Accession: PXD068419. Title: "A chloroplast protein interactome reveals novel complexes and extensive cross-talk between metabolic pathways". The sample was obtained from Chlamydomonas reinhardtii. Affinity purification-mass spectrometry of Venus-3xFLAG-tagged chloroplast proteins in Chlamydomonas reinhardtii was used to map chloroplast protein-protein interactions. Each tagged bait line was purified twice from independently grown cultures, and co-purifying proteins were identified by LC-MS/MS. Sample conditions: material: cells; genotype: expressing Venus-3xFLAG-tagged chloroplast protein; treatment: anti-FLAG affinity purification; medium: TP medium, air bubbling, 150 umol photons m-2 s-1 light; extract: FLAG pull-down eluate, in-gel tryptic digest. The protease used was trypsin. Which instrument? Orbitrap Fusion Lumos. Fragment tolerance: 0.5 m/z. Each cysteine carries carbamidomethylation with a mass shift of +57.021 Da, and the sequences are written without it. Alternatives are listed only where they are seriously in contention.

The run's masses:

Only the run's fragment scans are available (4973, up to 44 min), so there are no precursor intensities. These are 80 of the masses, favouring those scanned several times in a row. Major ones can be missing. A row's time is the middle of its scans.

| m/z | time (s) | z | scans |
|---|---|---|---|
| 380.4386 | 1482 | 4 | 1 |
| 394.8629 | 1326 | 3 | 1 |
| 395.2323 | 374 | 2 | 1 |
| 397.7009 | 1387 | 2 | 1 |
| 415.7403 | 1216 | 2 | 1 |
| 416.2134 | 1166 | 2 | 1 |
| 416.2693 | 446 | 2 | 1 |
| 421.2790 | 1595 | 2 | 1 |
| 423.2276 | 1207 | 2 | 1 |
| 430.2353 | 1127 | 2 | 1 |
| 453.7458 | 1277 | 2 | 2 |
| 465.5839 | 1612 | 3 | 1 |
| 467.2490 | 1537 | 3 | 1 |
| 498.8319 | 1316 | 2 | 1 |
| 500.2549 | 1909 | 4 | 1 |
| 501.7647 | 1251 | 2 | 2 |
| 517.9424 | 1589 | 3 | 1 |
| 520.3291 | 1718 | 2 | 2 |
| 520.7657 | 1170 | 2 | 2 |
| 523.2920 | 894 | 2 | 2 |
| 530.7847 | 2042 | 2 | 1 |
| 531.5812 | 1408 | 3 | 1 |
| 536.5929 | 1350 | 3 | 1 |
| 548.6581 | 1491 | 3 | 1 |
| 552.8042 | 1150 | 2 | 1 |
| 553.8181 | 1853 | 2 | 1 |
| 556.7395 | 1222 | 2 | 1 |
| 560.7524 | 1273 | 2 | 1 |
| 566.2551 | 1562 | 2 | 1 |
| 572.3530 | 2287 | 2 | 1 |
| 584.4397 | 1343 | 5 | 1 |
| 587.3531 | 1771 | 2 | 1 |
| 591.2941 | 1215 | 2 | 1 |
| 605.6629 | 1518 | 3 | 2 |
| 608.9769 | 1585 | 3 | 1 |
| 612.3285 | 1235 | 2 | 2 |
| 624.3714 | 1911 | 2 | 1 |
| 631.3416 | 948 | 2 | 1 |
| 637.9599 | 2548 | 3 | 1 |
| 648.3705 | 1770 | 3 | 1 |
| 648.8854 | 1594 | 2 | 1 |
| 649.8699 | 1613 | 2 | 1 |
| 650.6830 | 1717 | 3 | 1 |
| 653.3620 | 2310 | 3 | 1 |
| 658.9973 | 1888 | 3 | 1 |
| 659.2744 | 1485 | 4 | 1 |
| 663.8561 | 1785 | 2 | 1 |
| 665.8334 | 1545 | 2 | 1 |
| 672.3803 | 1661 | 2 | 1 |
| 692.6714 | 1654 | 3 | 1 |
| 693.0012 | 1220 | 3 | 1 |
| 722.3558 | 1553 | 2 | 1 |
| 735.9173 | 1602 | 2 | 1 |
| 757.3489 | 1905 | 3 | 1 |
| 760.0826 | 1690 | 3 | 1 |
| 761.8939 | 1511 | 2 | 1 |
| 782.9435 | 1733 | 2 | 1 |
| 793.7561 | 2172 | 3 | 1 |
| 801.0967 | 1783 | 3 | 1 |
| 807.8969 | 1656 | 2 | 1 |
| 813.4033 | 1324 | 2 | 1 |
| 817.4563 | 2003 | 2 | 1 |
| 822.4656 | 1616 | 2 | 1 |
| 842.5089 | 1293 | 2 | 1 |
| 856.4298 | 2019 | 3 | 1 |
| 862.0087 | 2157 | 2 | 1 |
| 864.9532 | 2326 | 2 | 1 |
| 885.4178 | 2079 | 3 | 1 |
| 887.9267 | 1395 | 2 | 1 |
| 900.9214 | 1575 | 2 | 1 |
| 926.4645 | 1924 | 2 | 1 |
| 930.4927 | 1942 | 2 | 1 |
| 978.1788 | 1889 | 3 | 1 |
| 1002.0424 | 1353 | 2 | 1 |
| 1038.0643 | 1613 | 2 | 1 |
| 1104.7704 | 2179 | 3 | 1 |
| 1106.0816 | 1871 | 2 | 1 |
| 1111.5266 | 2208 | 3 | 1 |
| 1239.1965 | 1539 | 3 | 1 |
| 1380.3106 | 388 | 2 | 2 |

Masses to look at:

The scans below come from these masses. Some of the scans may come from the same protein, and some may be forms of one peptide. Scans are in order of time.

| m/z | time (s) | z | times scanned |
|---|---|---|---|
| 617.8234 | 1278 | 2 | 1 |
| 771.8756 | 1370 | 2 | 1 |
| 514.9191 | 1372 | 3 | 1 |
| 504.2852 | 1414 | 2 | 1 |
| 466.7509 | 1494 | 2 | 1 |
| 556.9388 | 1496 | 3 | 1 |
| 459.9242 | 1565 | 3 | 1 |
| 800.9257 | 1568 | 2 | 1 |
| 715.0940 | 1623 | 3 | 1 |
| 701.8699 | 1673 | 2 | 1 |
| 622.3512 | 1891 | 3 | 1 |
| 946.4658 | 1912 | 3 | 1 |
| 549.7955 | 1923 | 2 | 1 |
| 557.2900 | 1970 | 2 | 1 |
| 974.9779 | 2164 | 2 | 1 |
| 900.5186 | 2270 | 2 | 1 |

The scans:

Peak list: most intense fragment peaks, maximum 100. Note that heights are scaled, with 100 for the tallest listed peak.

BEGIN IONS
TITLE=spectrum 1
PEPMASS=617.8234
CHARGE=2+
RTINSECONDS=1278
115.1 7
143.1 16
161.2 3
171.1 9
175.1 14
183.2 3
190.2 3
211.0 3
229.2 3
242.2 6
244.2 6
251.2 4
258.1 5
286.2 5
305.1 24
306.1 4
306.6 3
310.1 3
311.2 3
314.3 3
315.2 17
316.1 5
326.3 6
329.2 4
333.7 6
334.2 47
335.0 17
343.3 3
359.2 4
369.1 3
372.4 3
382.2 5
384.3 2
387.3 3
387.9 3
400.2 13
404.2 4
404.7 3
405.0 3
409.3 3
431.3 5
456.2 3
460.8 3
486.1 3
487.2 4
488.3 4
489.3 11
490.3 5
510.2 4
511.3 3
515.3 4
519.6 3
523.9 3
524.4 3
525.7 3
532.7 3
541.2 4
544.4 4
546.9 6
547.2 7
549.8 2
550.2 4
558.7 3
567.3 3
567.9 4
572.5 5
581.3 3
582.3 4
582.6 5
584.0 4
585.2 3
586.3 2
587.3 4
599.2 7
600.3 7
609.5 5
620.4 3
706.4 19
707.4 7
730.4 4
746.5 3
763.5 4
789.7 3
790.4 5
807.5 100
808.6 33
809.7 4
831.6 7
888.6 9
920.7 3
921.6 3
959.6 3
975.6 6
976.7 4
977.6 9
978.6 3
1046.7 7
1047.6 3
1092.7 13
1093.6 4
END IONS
Candidate: AADGITSSTQKR
Certainty: 99%
Assigned peaks: 115.1 is a(2), 143.1 is b(2), 175.1 is y(1), 258.1 is b(3), 286.2 is y(2)-NH3, 315.2 is b(4), 400.2 is a(5), 431.3 is y(3), 489.3 is y(9) 2+, 515.3 is y(4)-NH3, 706.4 is y(6), 707.4 is y(6) M+1, 807.5 is y(7), 808.6 is y(7) M+1, 959.6 is y(9)-H2O, 977.6 is y(9), 978.6 is y(9) M+1, 1092.7 is y(10), 1093.6 is y(10) M+1

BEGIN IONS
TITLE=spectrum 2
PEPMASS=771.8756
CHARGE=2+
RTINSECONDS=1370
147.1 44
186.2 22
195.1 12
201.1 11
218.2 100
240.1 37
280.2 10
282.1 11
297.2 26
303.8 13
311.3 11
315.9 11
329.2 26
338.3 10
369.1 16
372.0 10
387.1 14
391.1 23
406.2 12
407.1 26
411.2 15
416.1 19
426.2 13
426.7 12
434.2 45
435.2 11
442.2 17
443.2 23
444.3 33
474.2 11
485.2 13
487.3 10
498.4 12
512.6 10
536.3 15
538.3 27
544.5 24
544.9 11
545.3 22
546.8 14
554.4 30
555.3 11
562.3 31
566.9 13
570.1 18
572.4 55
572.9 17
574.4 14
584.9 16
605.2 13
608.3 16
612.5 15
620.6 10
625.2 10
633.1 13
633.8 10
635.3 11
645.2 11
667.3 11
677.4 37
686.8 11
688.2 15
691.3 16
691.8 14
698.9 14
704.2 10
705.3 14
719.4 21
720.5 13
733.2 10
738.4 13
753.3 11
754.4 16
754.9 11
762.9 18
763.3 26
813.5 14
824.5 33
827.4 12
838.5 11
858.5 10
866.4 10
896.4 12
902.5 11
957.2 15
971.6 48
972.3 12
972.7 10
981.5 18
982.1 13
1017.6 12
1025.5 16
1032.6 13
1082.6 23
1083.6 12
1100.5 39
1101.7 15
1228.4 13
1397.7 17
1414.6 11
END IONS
Candidate: KGEKEFFDQSEAK
Certainty: 99%
Assigned peaks: 147.1 is y(1), 186.2 is b(2), 218.2 is y(2), 297.2 is b(3)-H2O, 329.2 is y(3)-H2O, 426.2 is b(4)-NH3, 434.2 is y(4), 435.2 is y(4) M+1, 443.2 is b(4), 554.4 is b(5)-H2O, 562.3 is y(5), 572.4 is b(5), 677.4 is y(6), 719.4 is b(6), 762.9 is precursor-H2O 2+, 824.5 is y(7), 866.4 is b(7), 971.6 is y(8), 981.5 is b(8), 1100.5 is y(9), 1101.7 is y(9) M+1, 1414.6 is y(12)

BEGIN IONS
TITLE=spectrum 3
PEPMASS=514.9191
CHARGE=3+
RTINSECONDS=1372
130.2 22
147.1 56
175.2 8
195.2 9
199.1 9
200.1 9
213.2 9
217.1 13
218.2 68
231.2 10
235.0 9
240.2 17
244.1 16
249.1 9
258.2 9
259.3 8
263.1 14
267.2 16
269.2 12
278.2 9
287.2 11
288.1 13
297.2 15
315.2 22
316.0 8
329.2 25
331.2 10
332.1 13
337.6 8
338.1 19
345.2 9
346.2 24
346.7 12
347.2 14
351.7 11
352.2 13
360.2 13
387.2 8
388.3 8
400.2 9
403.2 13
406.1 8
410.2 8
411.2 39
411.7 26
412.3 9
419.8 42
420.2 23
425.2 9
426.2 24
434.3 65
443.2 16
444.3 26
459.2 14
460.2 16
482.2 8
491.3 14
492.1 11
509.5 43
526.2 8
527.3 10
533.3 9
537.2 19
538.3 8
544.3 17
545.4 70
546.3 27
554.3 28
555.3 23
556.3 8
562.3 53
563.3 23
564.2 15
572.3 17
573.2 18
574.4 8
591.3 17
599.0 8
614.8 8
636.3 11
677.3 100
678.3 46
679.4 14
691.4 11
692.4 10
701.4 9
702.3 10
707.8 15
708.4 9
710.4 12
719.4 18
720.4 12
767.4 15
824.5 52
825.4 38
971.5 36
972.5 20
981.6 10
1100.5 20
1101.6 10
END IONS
Same neutral mass as scan 2, at another charge and at about the same time. Recurring here: scan 2's y(1), y(2), y(4), y(5), y(6), y(7), y(8) and y(9).
Candidate: KGEKEFFDQSEAK
Certainty: 99%
Assigned peaks: 147.1 is y(1), 218.2 is y(2), 315.2 is b(3), 329.2 is y(3)-H2O, 347.2 is y(3), 360.2 is b(6) 2+, 426.2 is b(4)-NH3, 434.3 is y(4), 443.2 is b(4), 482.2 is b(8)-H2O 2+, 491.3 is b(8) 2+, 544.3 is y(5)-H2O or a(5), 554.3 is b(5)-H2O, 562.3 is y(5), 563.3 is y(5) M+1, 572.3 is b(5), 599.0 is b(10) 2+, 614.8 is y(10) 2+, 677.3 is y(6), 678.3 is y(6) M+1, 701.4 is b(6)-H2O, 707.8 is y(12) 2+, 719.4 is b(6), 824.5 is y(7), 971.5 is y(8), 972.5 is y(8) M+1, 1100.5 is y(9), 1101.6 is y(9) M+1

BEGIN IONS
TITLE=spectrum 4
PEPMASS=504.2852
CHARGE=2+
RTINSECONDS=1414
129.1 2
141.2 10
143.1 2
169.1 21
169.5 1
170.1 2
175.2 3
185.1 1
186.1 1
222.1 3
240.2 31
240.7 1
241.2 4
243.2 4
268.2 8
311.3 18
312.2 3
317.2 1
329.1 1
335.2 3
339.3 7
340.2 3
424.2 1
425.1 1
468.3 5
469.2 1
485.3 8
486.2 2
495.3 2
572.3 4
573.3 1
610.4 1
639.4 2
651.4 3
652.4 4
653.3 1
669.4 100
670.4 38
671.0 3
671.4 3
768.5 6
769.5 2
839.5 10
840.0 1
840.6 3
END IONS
Candidate: APAVPSPAAAR
Certainty: 99%
Assigned peaks: 141.2 is a(2), 169.1 is b(2), 175.2 is y(1), 222.1 is b(3)-H2O, 240.2 is b(3), 243.2 is y(5) 2+, 311.3 is a(4), 335.2 is y(7) 2+, 339.3 is b(4), 468.3 is y(5)-NH3, 469.2 is y(5)-NH3 M+1, 485.3 is y(5), 486.2 is y(5) M+1, 572.3 is y(6), 573.3 is y(6) M+1, 651.4 is y(7)-H2O, 652.4 is y(7)-NH3, 653.3 is y(7)-NH3 M+1, 669.4 is y(7), 670.4 is y(7) M+1, 768.5 is y(8), 769.5 is y(8) M+1, 839.5 is y(9)

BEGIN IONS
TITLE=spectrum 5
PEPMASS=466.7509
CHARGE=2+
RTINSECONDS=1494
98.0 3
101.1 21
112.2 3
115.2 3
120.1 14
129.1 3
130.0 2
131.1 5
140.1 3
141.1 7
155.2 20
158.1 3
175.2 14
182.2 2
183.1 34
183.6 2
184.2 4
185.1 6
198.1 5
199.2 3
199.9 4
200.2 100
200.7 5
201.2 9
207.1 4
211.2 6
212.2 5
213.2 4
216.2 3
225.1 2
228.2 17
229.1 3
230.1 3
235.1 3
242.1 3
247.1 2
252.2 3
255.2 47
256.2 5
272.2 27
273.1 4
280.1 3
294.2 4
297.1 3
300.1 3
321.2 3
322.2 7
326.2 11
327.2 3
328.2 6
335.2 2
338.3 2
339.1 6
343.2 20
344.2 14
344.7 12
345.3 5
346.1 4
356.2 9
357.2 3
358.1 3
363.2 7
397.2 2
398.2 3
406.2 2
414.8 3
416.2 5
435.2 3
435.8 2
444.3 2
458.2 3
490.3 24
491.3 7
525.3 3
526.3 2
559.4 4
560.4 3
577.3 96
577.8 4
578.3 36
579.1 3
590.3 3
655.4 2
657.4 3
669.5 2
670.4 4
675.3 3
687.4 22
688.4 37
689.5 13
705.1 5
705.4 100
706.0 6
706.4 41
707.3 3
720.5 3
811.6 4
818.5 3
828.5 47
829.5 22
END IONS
Candidate: NLQSFAPR
Certainty: 99%
Assigned peaks: 120.1 is F immonium, 158.1 is y(1)-NH3, 175.2 is y(1), 200.2 is a(2), 211.2 is b(2)-NH3, 228.2 is b(2), 255.2 is y(2)-NH3, 272.2 is y(2), 326.2 is y(3)-NH3, 328.2 is a(3), 338.3 is b(3)-H2O, 339.1 is b(3)-NH3, 343.2 is y(3), 356.2 is b(3), 357.2 is b(3) M+1, 490.3 is y(4), 491.3 is y(4) M+1, 577.3 is y(5), 590.3 is b(5), 687.4 is y(6)-H2O, 688.4 is y(6)-NH3, 689.5 is y(6)-NH3 M+1, 705.4 is y(6), 818.5 is y(7)

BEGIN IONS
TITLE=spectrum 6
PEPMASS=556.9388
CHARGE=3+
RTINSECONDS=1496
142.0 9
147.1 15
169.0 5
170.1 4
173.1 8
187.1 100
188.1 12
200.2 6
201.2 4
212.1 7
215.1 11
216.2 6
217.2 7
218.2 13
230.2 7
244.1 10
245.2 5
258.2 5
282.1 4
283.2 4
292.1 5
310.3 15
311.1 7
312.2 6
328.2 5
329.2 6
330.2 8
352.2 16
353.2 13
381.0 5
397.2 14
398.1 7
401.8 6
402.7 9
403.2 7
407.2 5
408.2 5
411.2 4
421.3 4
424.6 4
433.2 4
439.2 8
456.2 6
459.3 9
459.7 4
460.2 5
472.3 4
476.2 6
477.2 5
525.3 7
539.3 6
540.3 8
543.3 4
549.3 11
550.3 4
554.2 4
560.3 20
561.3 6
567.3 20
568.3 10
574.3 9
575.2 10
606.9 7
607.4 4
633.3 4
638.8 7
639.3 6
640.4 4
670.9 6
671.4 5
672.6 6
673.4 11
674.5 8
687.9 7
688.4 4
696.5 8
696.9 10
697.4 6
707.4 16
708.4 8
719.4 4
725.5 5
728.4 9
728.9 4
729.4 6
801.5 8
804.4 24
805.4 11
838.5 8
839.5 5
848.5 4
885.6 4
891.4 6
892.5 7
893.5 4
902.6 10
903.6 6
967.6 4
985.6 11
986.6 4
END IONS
Candidate: TLHSQPNSPFYSYK
Certainty: 99%
Assigned peaks: 147.1 is y(1), 187.1 is a(2), 215.1 is b(2), 310.3 is y(2), 352.2 is b(3), 397.2 is y(3), 402.7 is y(6) 2+, 433.2 is b(8) 2+, 439.2 is b(4), 549.3 is b(5)-H2O, 560.3 is y(4), 561.3 is y(4) M+1, 567.3 is b(5), 707.4 is y(5), 708.4 is y(5) M+1, 804.4 is y(6), 805.4 is y(6) M+1, 891.4 is y(7)

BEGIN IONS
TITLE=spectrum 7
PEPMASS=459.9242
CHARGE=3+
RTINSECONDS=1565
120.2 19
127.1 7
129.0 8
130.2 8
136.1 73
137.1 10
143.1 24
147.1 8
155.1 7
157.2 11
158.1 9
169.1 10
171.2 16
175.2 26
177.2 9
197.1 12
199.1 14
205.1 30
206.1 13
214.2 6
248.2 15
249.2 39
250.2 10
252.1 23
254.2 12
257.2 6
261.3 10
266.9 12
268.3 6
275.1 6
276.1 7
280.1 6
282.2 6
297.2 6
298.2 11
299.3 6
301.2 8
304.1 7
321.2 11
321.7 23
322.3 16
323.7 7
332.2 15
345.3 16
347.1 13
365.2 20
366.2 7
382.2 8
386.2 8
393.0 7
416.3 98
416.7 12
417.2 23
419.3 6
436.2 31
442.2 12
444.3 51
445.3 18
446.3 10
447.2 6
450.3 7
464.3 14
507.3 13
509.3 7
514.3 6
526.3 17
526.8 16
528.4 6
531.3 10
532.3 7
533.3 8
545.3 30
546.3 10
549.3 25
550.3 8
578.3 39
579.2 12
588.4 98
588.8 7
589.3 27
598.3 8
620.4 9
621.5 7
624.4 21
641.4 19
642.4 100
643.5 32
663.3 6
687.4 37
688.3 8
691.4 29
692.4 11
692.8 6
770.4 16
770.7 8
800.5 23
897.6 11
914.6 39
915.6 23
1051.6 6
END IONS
Candidate: AAAIHNLVGDAGLR
Certainty: 99%
Assigned peaks: 143.1 is b(2), 157.2 is y(1)-H2O, 175.2 is y(1), 214.2 is b(3), 345.3 is y(3), 416.3 is y(4), 464.3 is b(5), 514.3 is y(5)-NH3, 526.3 is y(10) 2+, 531.3 is y(5), 578.3 is b(6), 579.2 is b(6) M+1, 588.4 is y(6), 687.4 is y(7), 688.3 is y(7) M+1, 691.4 is b(7), 692.4 is b(7) M+1, 800.5 is y(8), 897.6 is y(9)-NH3, 914.6 is y(9), 915.6 is y(9) M+1, 1051.6 is y(10)

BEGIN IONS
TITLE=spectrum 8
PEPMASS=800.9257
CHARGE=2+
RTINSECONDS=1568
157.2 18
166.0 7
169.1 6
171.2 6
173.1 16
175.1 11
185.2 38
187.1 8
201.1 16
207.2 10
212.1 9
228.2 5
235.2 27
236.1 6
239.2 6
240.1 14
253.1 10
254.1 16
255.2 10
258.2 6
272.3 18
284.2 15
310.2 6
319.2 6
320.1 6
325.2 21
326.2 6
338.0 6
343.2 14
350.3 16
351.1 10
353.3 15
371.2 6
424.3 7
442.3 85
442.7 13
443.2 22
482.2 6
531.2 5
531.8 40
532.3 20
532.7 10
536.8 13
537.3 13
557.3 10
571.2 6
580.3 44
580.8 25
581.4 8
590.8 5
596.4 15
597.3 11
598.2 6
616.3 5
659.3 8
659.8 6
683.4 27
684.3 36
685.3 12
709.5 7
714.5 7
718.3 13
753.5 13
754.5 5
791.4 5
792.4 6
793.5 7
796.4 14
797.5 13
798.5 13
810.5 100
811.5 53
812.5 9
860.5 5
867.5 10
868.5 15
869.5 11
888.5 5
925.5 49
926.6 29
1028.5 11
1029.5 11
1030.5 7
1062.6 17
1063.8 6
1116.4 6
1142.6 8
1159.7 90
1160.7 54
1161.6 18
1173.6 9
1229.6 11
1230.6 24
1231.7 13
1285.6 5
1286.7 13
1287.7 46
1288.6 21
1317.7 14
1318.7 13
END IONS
Candidate: LAVSAPHDGPVDGLPR
Certainty: 99%
Assigned peaks: 157.2 is a(2), 175.1 is y(1), 185.2 is b(2), 254.1 is y(2)-H2O, 272.3 is y(2), 284.2 is b(3), 343.2 is a(4), 353.3 is b(4)-H2O, 371.2 is b(4), 442.3 is y(4) or b(5), 531.8 is y(10) 2+, 557.3 is y(5), 580.3 is y(11) 2+ or b(12) 2+, 753.5 is y(7), 754.5 is y(7) M+1, 791.4 is b(8), 793.5 is y(8)-NH3, 810.5 is y(8), 811.5 is y(8) M+1, 925.5 is y(9), 926.6 is y(9) M+1, 1062.6 is y(10), 1063.8 is y(10) M+1, 1159.7 is y(11), 1160.7 is y(11) M+1, 1230.6 is y(12), 1231.7 is y(12) M+1, 1317.7 is y(13), 1318.7 is y(13) M+1

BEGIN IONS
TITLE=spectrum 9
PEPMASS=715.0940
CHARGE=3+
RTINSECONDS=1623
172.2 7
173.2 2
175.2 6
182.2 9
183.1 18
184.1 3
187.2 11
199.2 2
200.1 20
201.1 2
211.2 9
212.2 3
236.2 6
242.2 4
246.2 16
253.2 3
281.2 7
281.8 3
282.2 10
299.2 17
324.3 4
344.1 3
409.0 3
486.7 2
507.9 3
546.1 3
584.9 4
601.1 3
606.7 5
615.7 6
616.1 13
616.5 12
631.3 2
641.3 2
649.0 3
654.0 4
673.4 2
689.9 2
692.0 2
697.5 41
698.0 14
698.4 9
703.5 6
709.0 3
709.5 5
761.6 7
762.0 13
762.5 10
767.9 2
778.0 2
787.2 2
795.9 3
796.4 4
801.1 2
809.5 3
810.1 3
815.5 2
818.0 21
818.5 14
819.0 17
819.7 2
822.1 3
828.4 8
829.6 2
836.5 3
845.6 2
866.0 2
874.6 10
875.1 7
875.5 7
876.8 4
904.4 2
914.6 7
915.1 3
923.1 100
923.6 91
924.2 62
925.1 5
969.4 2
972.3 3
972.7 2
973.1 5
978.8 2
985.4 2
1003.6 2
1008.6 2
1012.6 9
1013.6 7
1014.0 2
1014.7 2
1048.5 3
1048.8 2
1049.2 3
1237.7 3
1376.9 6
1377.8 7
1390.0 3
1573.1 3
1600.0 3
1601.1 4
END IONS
Candidate: QAVPILKPQRPIVGTGLEAR
Certainty: 99%
Assigned peaks: 172.2 is a(2), 175.2 is y(1), 182.2 is b(2)-H2O, 183.1 is b(2)-NH3, 200.1 is b(2), 246.2 is y(2), 281.2 is b(3)-H2O, 282.2 is b(3)-NH3, 299.2 is b(3), 616.1 is y(17) 3+, 697.5 is y(13) 2+, 703.5 is y(7), 761.6 is y(14) 2+, 818.0 is y(15) 2+, 828.4 is b(16) 2+, 874.6 is y(16) 2+, 923.1 is y(17) 2+, 972.7 is y(18) 2+, 1012.6 is y(10), 1013.6 is y(10) M+1

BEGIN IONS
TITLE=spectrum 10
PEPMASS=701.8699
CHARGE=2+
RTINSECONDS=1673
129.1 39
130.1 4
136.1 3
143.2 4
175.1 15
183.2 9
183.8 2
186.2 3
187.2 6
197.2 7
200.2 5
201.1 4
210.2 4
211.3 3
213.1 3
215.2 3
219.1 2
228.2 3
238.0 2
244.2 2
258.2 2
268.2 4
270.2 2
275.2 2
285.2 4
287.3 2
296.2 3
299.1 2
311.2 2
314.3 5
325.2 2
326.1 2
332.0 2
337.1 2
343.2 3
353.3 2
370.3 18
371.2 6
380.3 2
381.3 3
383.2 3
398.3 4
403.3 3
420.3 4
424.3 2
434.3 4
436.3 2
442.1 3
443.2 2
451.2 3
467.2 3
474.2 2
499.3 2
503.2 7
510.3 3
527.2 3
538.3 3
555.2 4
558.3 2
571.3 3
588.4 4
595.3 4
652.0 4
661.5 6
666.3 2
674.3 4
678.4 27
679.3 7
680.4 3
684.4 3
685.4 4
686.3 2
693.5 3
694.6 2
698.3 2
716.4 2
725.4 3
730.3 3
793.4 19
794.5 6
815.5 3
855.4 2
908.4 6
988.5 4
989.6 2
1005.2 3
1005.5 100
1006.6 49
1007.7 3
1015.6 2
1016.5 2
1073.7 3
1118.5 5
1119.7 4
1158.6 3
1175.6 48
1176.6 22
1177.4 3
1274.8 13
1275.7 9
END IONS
Candidate: KVGLPDDNLFER
Certainty: 99%
Assigned peaks: 175.1 is y(1), 200.2 is a(2), 210.2 is b(2)-H2O, 228.2 is b(2), 268.2 is b(3)-NH3, 285.2 is b(3), 370.3 is a(4), 380.3 is b(4)-H2O, 381.3 is b(4)-NH3, 398.3 is b(4), 434.3 is y(3)-NH3, 451.2 is y(3), 678.4 is y(5), 679.3 is y(5) M+1, 725.4 is b(7), 793.4 is y(6), 794.5 is y(6) M+1, 908.4 is y(7), 1005.5 is y(8), 1006.6 is y(8) M+1, 1118.5 is y(9), 1119.7 is y(9) M+1, 1158.6 is y(10)-NH3, 1175.6 is y(10), 1176.6 is y(10) M+1, 1274.8 is y(11), 1275.7 is y(11) M+1

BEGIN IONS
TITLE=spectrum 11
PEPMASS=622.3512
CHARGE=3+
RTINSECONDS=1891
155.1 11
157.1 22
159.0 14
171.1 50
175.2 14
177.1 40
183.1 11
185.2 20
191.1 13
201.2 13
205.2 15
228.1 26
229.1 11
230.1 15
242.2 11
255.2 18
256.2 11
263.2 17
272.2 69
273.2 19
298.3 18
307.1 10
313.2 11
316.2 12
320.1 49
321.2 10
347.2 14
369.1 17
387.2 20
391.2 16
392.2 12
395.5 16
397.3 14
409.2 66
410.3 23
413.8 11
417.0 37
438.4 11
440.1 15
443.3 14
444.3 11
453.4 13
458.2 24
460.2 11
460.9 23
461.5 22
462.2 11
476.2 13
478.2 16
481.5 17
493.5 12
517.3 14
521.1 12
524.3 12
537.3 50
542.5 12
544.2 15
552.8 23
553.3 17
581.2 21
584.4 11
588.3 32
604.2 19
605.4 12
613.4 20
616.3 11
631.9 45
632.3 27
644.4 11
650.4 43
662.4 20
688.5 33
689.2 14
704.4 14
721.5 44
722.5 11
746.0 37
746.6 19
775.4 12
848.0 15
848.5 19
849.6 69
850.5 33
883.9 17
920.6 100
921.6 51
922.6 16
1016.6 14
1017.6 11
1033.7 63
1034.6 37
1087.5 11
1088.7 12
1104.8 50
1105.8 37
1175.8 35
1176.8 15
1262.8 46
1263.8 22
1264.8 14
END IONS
Candidate: VAGFDLSAALAQAIKHPR
Certainty: 99%
Assigned peaks: 157.1 is y(1)-H2O, 171.1 is b(2), 175.2 is y(1), 205.2 is y(3) 2+, 228.1 is b(3), 255.2 is y(2)-NH3, 272.2 is y(2), 347.2 is a(4), 391.2 is y(3)-H2O, 409.2 is y(3), 410.3 is y(3) M+1, 417.0 is b(9) 2+, 537.3 is y(4), 552.8 is y(10) 2+, 588.3 is y(11) 2+, 631.9 is y(12) 2+, 650.4 is y(5), 662.4 is a(7), 688.5 is y(13) 2+, 704.4 is y(6)-NH3, 721.5 is y(6), 722.5 is y(6) M+1, 746.0 is y(14) 2+, 848.0 is y(16) 2+, 849.6 is y(7), 850.5 is y(7) M+1, 920.6 is y(8), 921.6 is y(8) M+1, 1016.6 is b(11), 1017.6 is b(11) M+1, 1033.7 is y(9), 1034.6 is y(9) M+1, 1104.8 is y(10), 1105.8 is y(10) M+1, 1175.8 is y(11), 1176.8 is y(11) M+1, 1262.8 is y(12), 1263.8 is y(12) M+1

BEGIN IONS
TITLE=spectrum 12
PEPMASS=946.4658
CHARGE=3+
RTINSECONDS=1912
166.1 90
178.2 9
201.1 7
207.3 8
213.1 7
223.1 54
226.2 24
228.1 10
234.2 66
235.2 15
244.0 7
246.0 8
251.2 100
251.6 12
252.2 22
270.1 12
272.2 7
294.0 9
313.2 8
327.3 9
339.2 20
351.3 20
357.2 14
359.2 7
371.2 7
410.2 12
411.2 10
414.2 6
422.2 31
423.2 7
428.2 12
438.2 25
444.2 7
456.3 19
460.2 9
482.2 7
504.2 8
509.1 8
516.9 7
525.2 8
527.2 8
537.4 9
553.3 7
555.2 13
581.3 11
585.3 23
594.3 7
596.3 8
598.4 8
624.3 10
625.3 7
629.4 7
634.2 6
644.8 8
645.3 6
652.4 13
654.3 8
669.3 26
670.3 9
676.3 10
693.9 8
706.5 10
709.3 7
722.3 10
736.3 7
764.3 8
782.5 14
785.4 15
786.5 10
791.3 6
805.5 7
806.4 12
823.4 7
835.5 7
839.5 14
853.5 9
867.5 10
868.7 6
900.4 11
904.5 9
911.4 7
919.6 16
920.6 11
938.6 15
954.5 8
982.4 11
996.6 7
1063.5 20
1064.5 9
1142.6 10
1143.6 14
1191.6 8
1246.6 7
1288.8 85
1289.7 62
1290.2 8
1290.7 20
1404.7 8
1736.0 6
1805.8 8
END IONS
Candidate: IHPDGSVVNLAEAMDPKYDSLYAGFK
Certainty: 99%
Assigned peaks: 223.1 is a(2), 251.2 is b(2), 351.3 is y(3), 422.2 is y(4), 423.2 is y(4) M+1, 460.2 is b(9) 2+, 516.9 is b(10) 2+, 585.3 is y(5), 596.3 is y(10) 2+, 644.8 is y(11) 2+, 652.4 is b(13) 2+, 706.5 is b(7), 785.4 is y(7), 805.5 is b(8), 806.4 is b(22) 3+, 900.4 is y(8), 919.6 is b(9), 920.6 is b(9) M+1, 1063.5 is y(9), 1064.5 is y(9) M+1, 1191.6 is y(10), 1288.8 is y(11), 1289.7 is y(11) M+1, 1805.8 is y(16)

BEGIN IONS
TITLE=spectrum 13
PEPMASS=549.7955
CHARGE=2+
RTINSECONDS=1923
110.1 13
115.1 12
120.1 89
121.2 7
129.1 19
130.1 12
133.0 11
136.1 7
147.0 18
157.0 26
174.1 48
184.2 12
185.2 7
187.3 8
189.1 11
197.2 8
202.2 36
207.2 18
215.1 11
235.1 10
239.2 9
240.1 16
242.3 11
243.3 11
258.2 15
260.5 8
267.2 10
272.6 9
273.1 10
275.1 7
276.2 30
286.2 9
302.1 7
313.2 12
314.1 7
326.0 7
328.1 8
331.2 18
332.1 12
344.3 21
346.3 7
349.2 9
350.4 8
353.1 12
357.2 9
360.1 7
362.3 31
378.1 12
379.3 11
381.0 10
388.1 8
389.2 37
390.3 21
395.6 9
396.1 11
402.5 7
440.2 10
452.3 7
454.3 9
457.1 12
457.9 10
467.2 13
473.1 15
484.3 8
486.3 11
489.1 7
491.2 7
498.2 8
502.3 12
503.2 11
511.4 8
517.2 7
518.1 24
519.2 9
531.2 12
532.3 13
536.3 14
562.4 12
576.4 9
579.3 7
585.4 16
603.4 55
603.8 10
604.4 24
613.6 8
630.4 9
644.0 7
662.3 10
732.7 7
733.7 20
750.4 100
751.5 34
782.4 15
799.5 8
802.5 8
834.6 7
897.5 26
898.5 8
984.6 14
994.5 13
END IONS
Candidate: NSFFTLLEK
Certainty: 99%
Assigned peaks: 120.1 is F immonium, 129.1 is y(1)-H2O, 147.0 is y(1), 174.1 is a(2), 184.2 is b(2)-H2O, 202.2 is b(2), 276.2 is y(2), 302.1 is y(5) 2+, 331.2 is b(3)-H2O, 349.2 is b(3), 389.2 is y(3), 502.3 is y(4), 579.3 is b(5)-H2O, 603.4 is y(5), 750.4 is y(6), 751.5 is y(6) M+1, 897.5 is y(7), 898.5 is y(7) M+1, 984.6 is y(8)

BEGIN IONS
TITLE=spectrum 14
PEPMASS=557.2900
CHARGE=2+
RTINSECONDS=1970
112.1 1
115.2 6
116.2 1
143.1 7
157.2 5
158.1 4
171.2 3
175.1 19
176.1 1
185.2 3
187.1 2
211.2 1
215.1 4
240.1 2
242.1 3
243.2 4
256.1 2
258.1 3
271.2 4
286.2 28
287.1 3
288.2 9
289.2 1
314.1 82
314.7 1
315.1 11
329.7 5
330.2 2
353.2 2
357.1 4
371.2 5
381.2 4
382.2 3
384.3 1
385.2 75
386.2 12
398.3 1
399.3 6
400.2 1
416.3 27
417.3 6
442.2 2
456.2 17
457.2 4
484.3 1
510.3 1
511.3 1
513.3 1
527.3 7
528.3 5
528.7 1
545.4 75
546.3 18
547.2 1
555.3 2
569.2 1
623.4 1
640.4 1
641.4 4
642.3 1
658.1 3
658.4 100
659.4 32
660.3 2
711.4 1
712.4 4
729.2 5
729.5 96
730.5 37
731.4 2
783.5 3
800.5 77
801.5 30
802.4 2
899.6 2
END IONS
Candidate: GGQAAARTPER
Certainty: 80%
Assigned peaks: 115.2 is b(2), 157.2 is y(1)-H2O, 175.1 is y(1), 215.1 is a(3), 243.2 is b(3), 286.2 is a(4) or y(2)-H2O, 314.1 is b(4), 329.7 is y(5) 2+, 385.2 is b(5), 386.2 is b(5) M+1, 456.2 is b(6), 457.2 is b(6) M+1, 641.4 is y(5)-NH3, 642.3 is y(5)-NH3 M+1, 658.4 is y(5), 659.4 is y(5) M+1, 712.4 is y(6)-NH3, 729.5 is y(6), 730.5 is y(6) M+1, 783.5 is y(7)-NH3, 800.5 is y(7), 801.5 is y(7) M+1

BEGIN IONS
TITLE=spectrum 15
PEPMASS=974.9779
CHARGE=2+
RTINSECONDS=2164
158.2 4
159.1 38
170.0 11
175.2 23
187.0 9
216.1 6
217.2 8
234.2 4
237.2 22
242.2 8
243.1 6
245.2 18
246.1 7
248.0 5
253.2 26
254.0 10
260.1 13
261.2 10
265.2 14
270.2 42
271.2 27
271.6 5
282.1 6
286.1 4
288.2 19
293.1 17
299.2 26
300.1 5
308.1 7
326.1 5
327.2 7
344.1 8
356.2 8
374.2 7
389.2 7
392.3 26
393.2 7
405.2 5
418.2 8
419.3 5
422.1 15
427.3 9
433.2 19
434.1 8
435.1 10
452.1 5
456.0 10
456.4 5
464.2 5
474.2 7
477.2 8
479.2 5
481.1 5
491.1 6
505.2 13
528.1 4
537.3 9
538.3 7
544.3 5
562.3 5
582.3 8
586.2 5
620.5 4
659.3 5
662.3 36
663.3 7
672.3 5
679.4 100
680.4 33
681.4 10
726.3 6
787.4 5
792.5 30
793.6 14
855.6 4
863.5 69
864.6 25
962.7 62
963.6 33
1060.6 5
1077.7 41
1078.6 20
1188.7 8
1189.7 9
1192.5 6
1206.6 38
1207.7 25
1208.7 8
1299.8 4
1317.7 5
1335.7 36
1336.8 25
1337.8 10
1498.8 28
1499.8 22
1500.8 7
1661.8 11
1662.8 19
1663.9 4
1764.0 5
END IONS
Candidate: WTYYEEDVALPFFIR
Certainty: 99%
Assigned peaks: 158.2 is y(1)-NH3, 175.2 is y(1), 260.1 is a(2), 270.2 is b(2)-H2O or y(2)-H2O, 288.2 is b(2) or y(2), 418.2 is y(3)-NH3, 433.2 is b(3)-H2O, 434.1 is b(3)-H2O M+1, 582.3 is y(4), 586.2 is a(4), 679.4 is y(5), 680.4 is y(5) M+1, 726.3 is b(5)-NH3, 792.5 is y(6), 793.6 is y(6) M+1, 863.5 is y(7), 864.6 is y(7) M+1, 962.7 is y(8), 963.6 is y(8) M+1, 1060.6 is y(9)-NH3, 1077.7 is y(9), 1078.6 is y(9) M+1, 1188.7 is y(10)-H2O, 1189.7 is y(10)-NH3, 1206.6 is y(10), 1207.7 is y(10) M+1, 1317.7 is y(11)-H2O, 1335.7 is y(11), 1336.8 is y(11) M+1, 1498.8 is y(12), 1499.8 is y(12) M+1, 1661.8 is y(13) or b(13)

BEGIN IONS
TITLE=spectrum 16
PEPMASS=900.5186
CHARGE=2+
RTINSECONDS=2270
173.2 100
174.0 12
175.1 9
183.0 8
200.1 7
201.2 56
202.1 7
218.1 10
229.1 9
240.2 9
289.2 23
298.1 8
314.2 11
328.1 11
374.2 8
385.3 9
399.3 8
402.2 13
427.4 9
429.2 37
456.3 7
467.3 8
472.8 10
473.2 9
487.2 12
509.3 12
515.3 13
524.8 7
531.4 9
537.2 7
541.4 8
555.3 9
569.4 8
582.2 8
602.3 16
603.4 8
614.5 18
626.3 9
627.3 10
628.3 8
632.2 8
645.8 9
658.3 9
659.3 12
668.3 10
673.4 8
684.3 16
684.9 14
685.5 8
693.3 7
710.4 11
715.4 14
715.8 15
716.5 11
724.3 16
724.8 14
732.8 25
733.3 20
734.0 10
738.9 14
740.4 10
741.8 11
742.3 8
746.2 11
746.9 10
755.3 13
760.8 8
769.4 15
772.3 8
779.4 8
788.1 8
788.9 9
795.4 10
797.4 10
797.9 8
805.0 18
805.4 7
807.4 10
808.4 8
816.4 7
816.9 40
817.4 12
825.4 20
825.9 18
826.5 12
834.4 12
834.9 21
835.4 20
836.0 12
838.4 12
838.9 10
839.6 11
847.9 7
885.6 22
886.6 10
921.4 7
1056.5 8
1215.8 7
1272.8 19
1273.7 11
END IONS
Candidate: TVLDVGCGLGLLSLLAAK
Certainty: 99%
Assigned peaks: 173.2 is a(2), 183.0 is b(2)-H2O, 200.1 is y(2)-H2O, 201.2 is b(2), 218.1 is y(2), 289.2 is y(3), 314.2 is b(3), 402.2 is y(4), 429.2 is b(4), 515.3 is y(5), 602.3 is y(6), 603.4 is y(6) M+1, 715.4 is y(7), 885.6 is y(9), 886.6 is y(9) M+1, 1215.8 is y(12), 1272.8 is y(13), 1273.7 is y(13) M+1

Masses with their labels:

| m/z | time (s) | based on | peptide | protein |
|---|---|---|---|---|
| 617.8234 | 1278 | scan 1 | AADGITSSTQKR | OCP3 |
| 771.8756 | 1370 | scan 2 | KGEKEFFDQSEAK | Uncharacterized protein (A8HP90) |
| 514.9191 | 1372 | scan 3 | KGEKEFFDQSEAK | Uncharacterized protein (A8HP90) |
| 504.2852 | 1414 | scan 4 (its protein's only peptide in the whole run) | APAVPSPAAAR | Uncharacterized protein (A0A2K3E895) (rests on one peptide) |
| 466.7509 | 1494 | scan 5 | NLQSFAPR | OCP3 |
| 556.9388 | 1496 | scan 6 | TLHSQPNSPFYSYK | Sulfatase N-terminal domain-containing protein (A0A2K3DUM3) |
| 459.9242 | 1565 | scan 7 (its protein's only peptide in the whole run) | AAAIHNLVGDAGLR | S1 motif domain-containing protein (A0A2K3DF59) (rests on one peptide) |
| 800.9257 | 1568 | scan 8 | LAVSAPHDGPVDGLPR | Sulfatase N-terminal domain-containing protein (A0A2K3DUM3) |
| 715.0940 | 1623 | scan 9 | QAVPILKPQRPIVGTGLEAR | rpoB1 |
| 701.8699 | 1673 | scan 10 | KVGLPDDNLFER | Sulfatase N-terminal domain-containing protein (A0A2K3DUM3) |
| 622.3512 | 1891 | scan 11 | VAGFDLSAALAQAIKHPR | Methyltransferase domain-containing protein (A8HNF0) |
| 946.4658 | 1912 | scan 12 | IHPDGSVVNLAEAMDPKYDSLYAGFK | Sulfatase N-terminal domain-containing protein (A0A2K3DUM3) |
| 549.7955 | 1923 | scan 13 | NSFFTLLEK | rpoB1 |
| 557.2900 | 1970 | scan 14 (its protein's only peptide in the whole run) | GGQAAARTPER (uncertain) | RDRP core domain-containing protein (A0A2K3DYZ3), if the peptide is right (rests on one peptide) |
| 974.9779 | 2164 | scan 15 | WTYYEEDVALPFFIR | Sulfatase N-terminal domain-containing protein (A0A2K3DUM3) |
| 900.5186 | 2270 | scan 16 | TVLDVGCGLGLLSLLAAK | Methyltransferase domain-containing protein (A8HNF0) |

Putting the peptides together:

- Scans 1 and 5: 2 peptides of Ocp3 (OCP3, B0F9V8). These scans cover residues 148-155 and 322-333 of its 512 residues.
- Scans 6, 8, 10, 12 and 15: 5 peptides of Sulfatase N-terminal domain-containing protein (CHLRE_04g226050v5, A0A2K3DUM3). These scans cover residues 152-163, 182-197, 296-310, 361-374 and 643-668 of its 734 residues.
- Scans 9 and 13: 2 peptides of DNA-directed RNA polymerase subunit beta N-terminal section (rpoB1, Q8HTL6). These scans cover residues 133-141 and 772-791 of its 822 residues.
- Scans 11 and 16: 2 peptides of Methyltransferase domain-containing protein (CHLRE_01g051000v5, A8HNF0). These scans cover residues 190-207 and 324-341 of its 492 residues.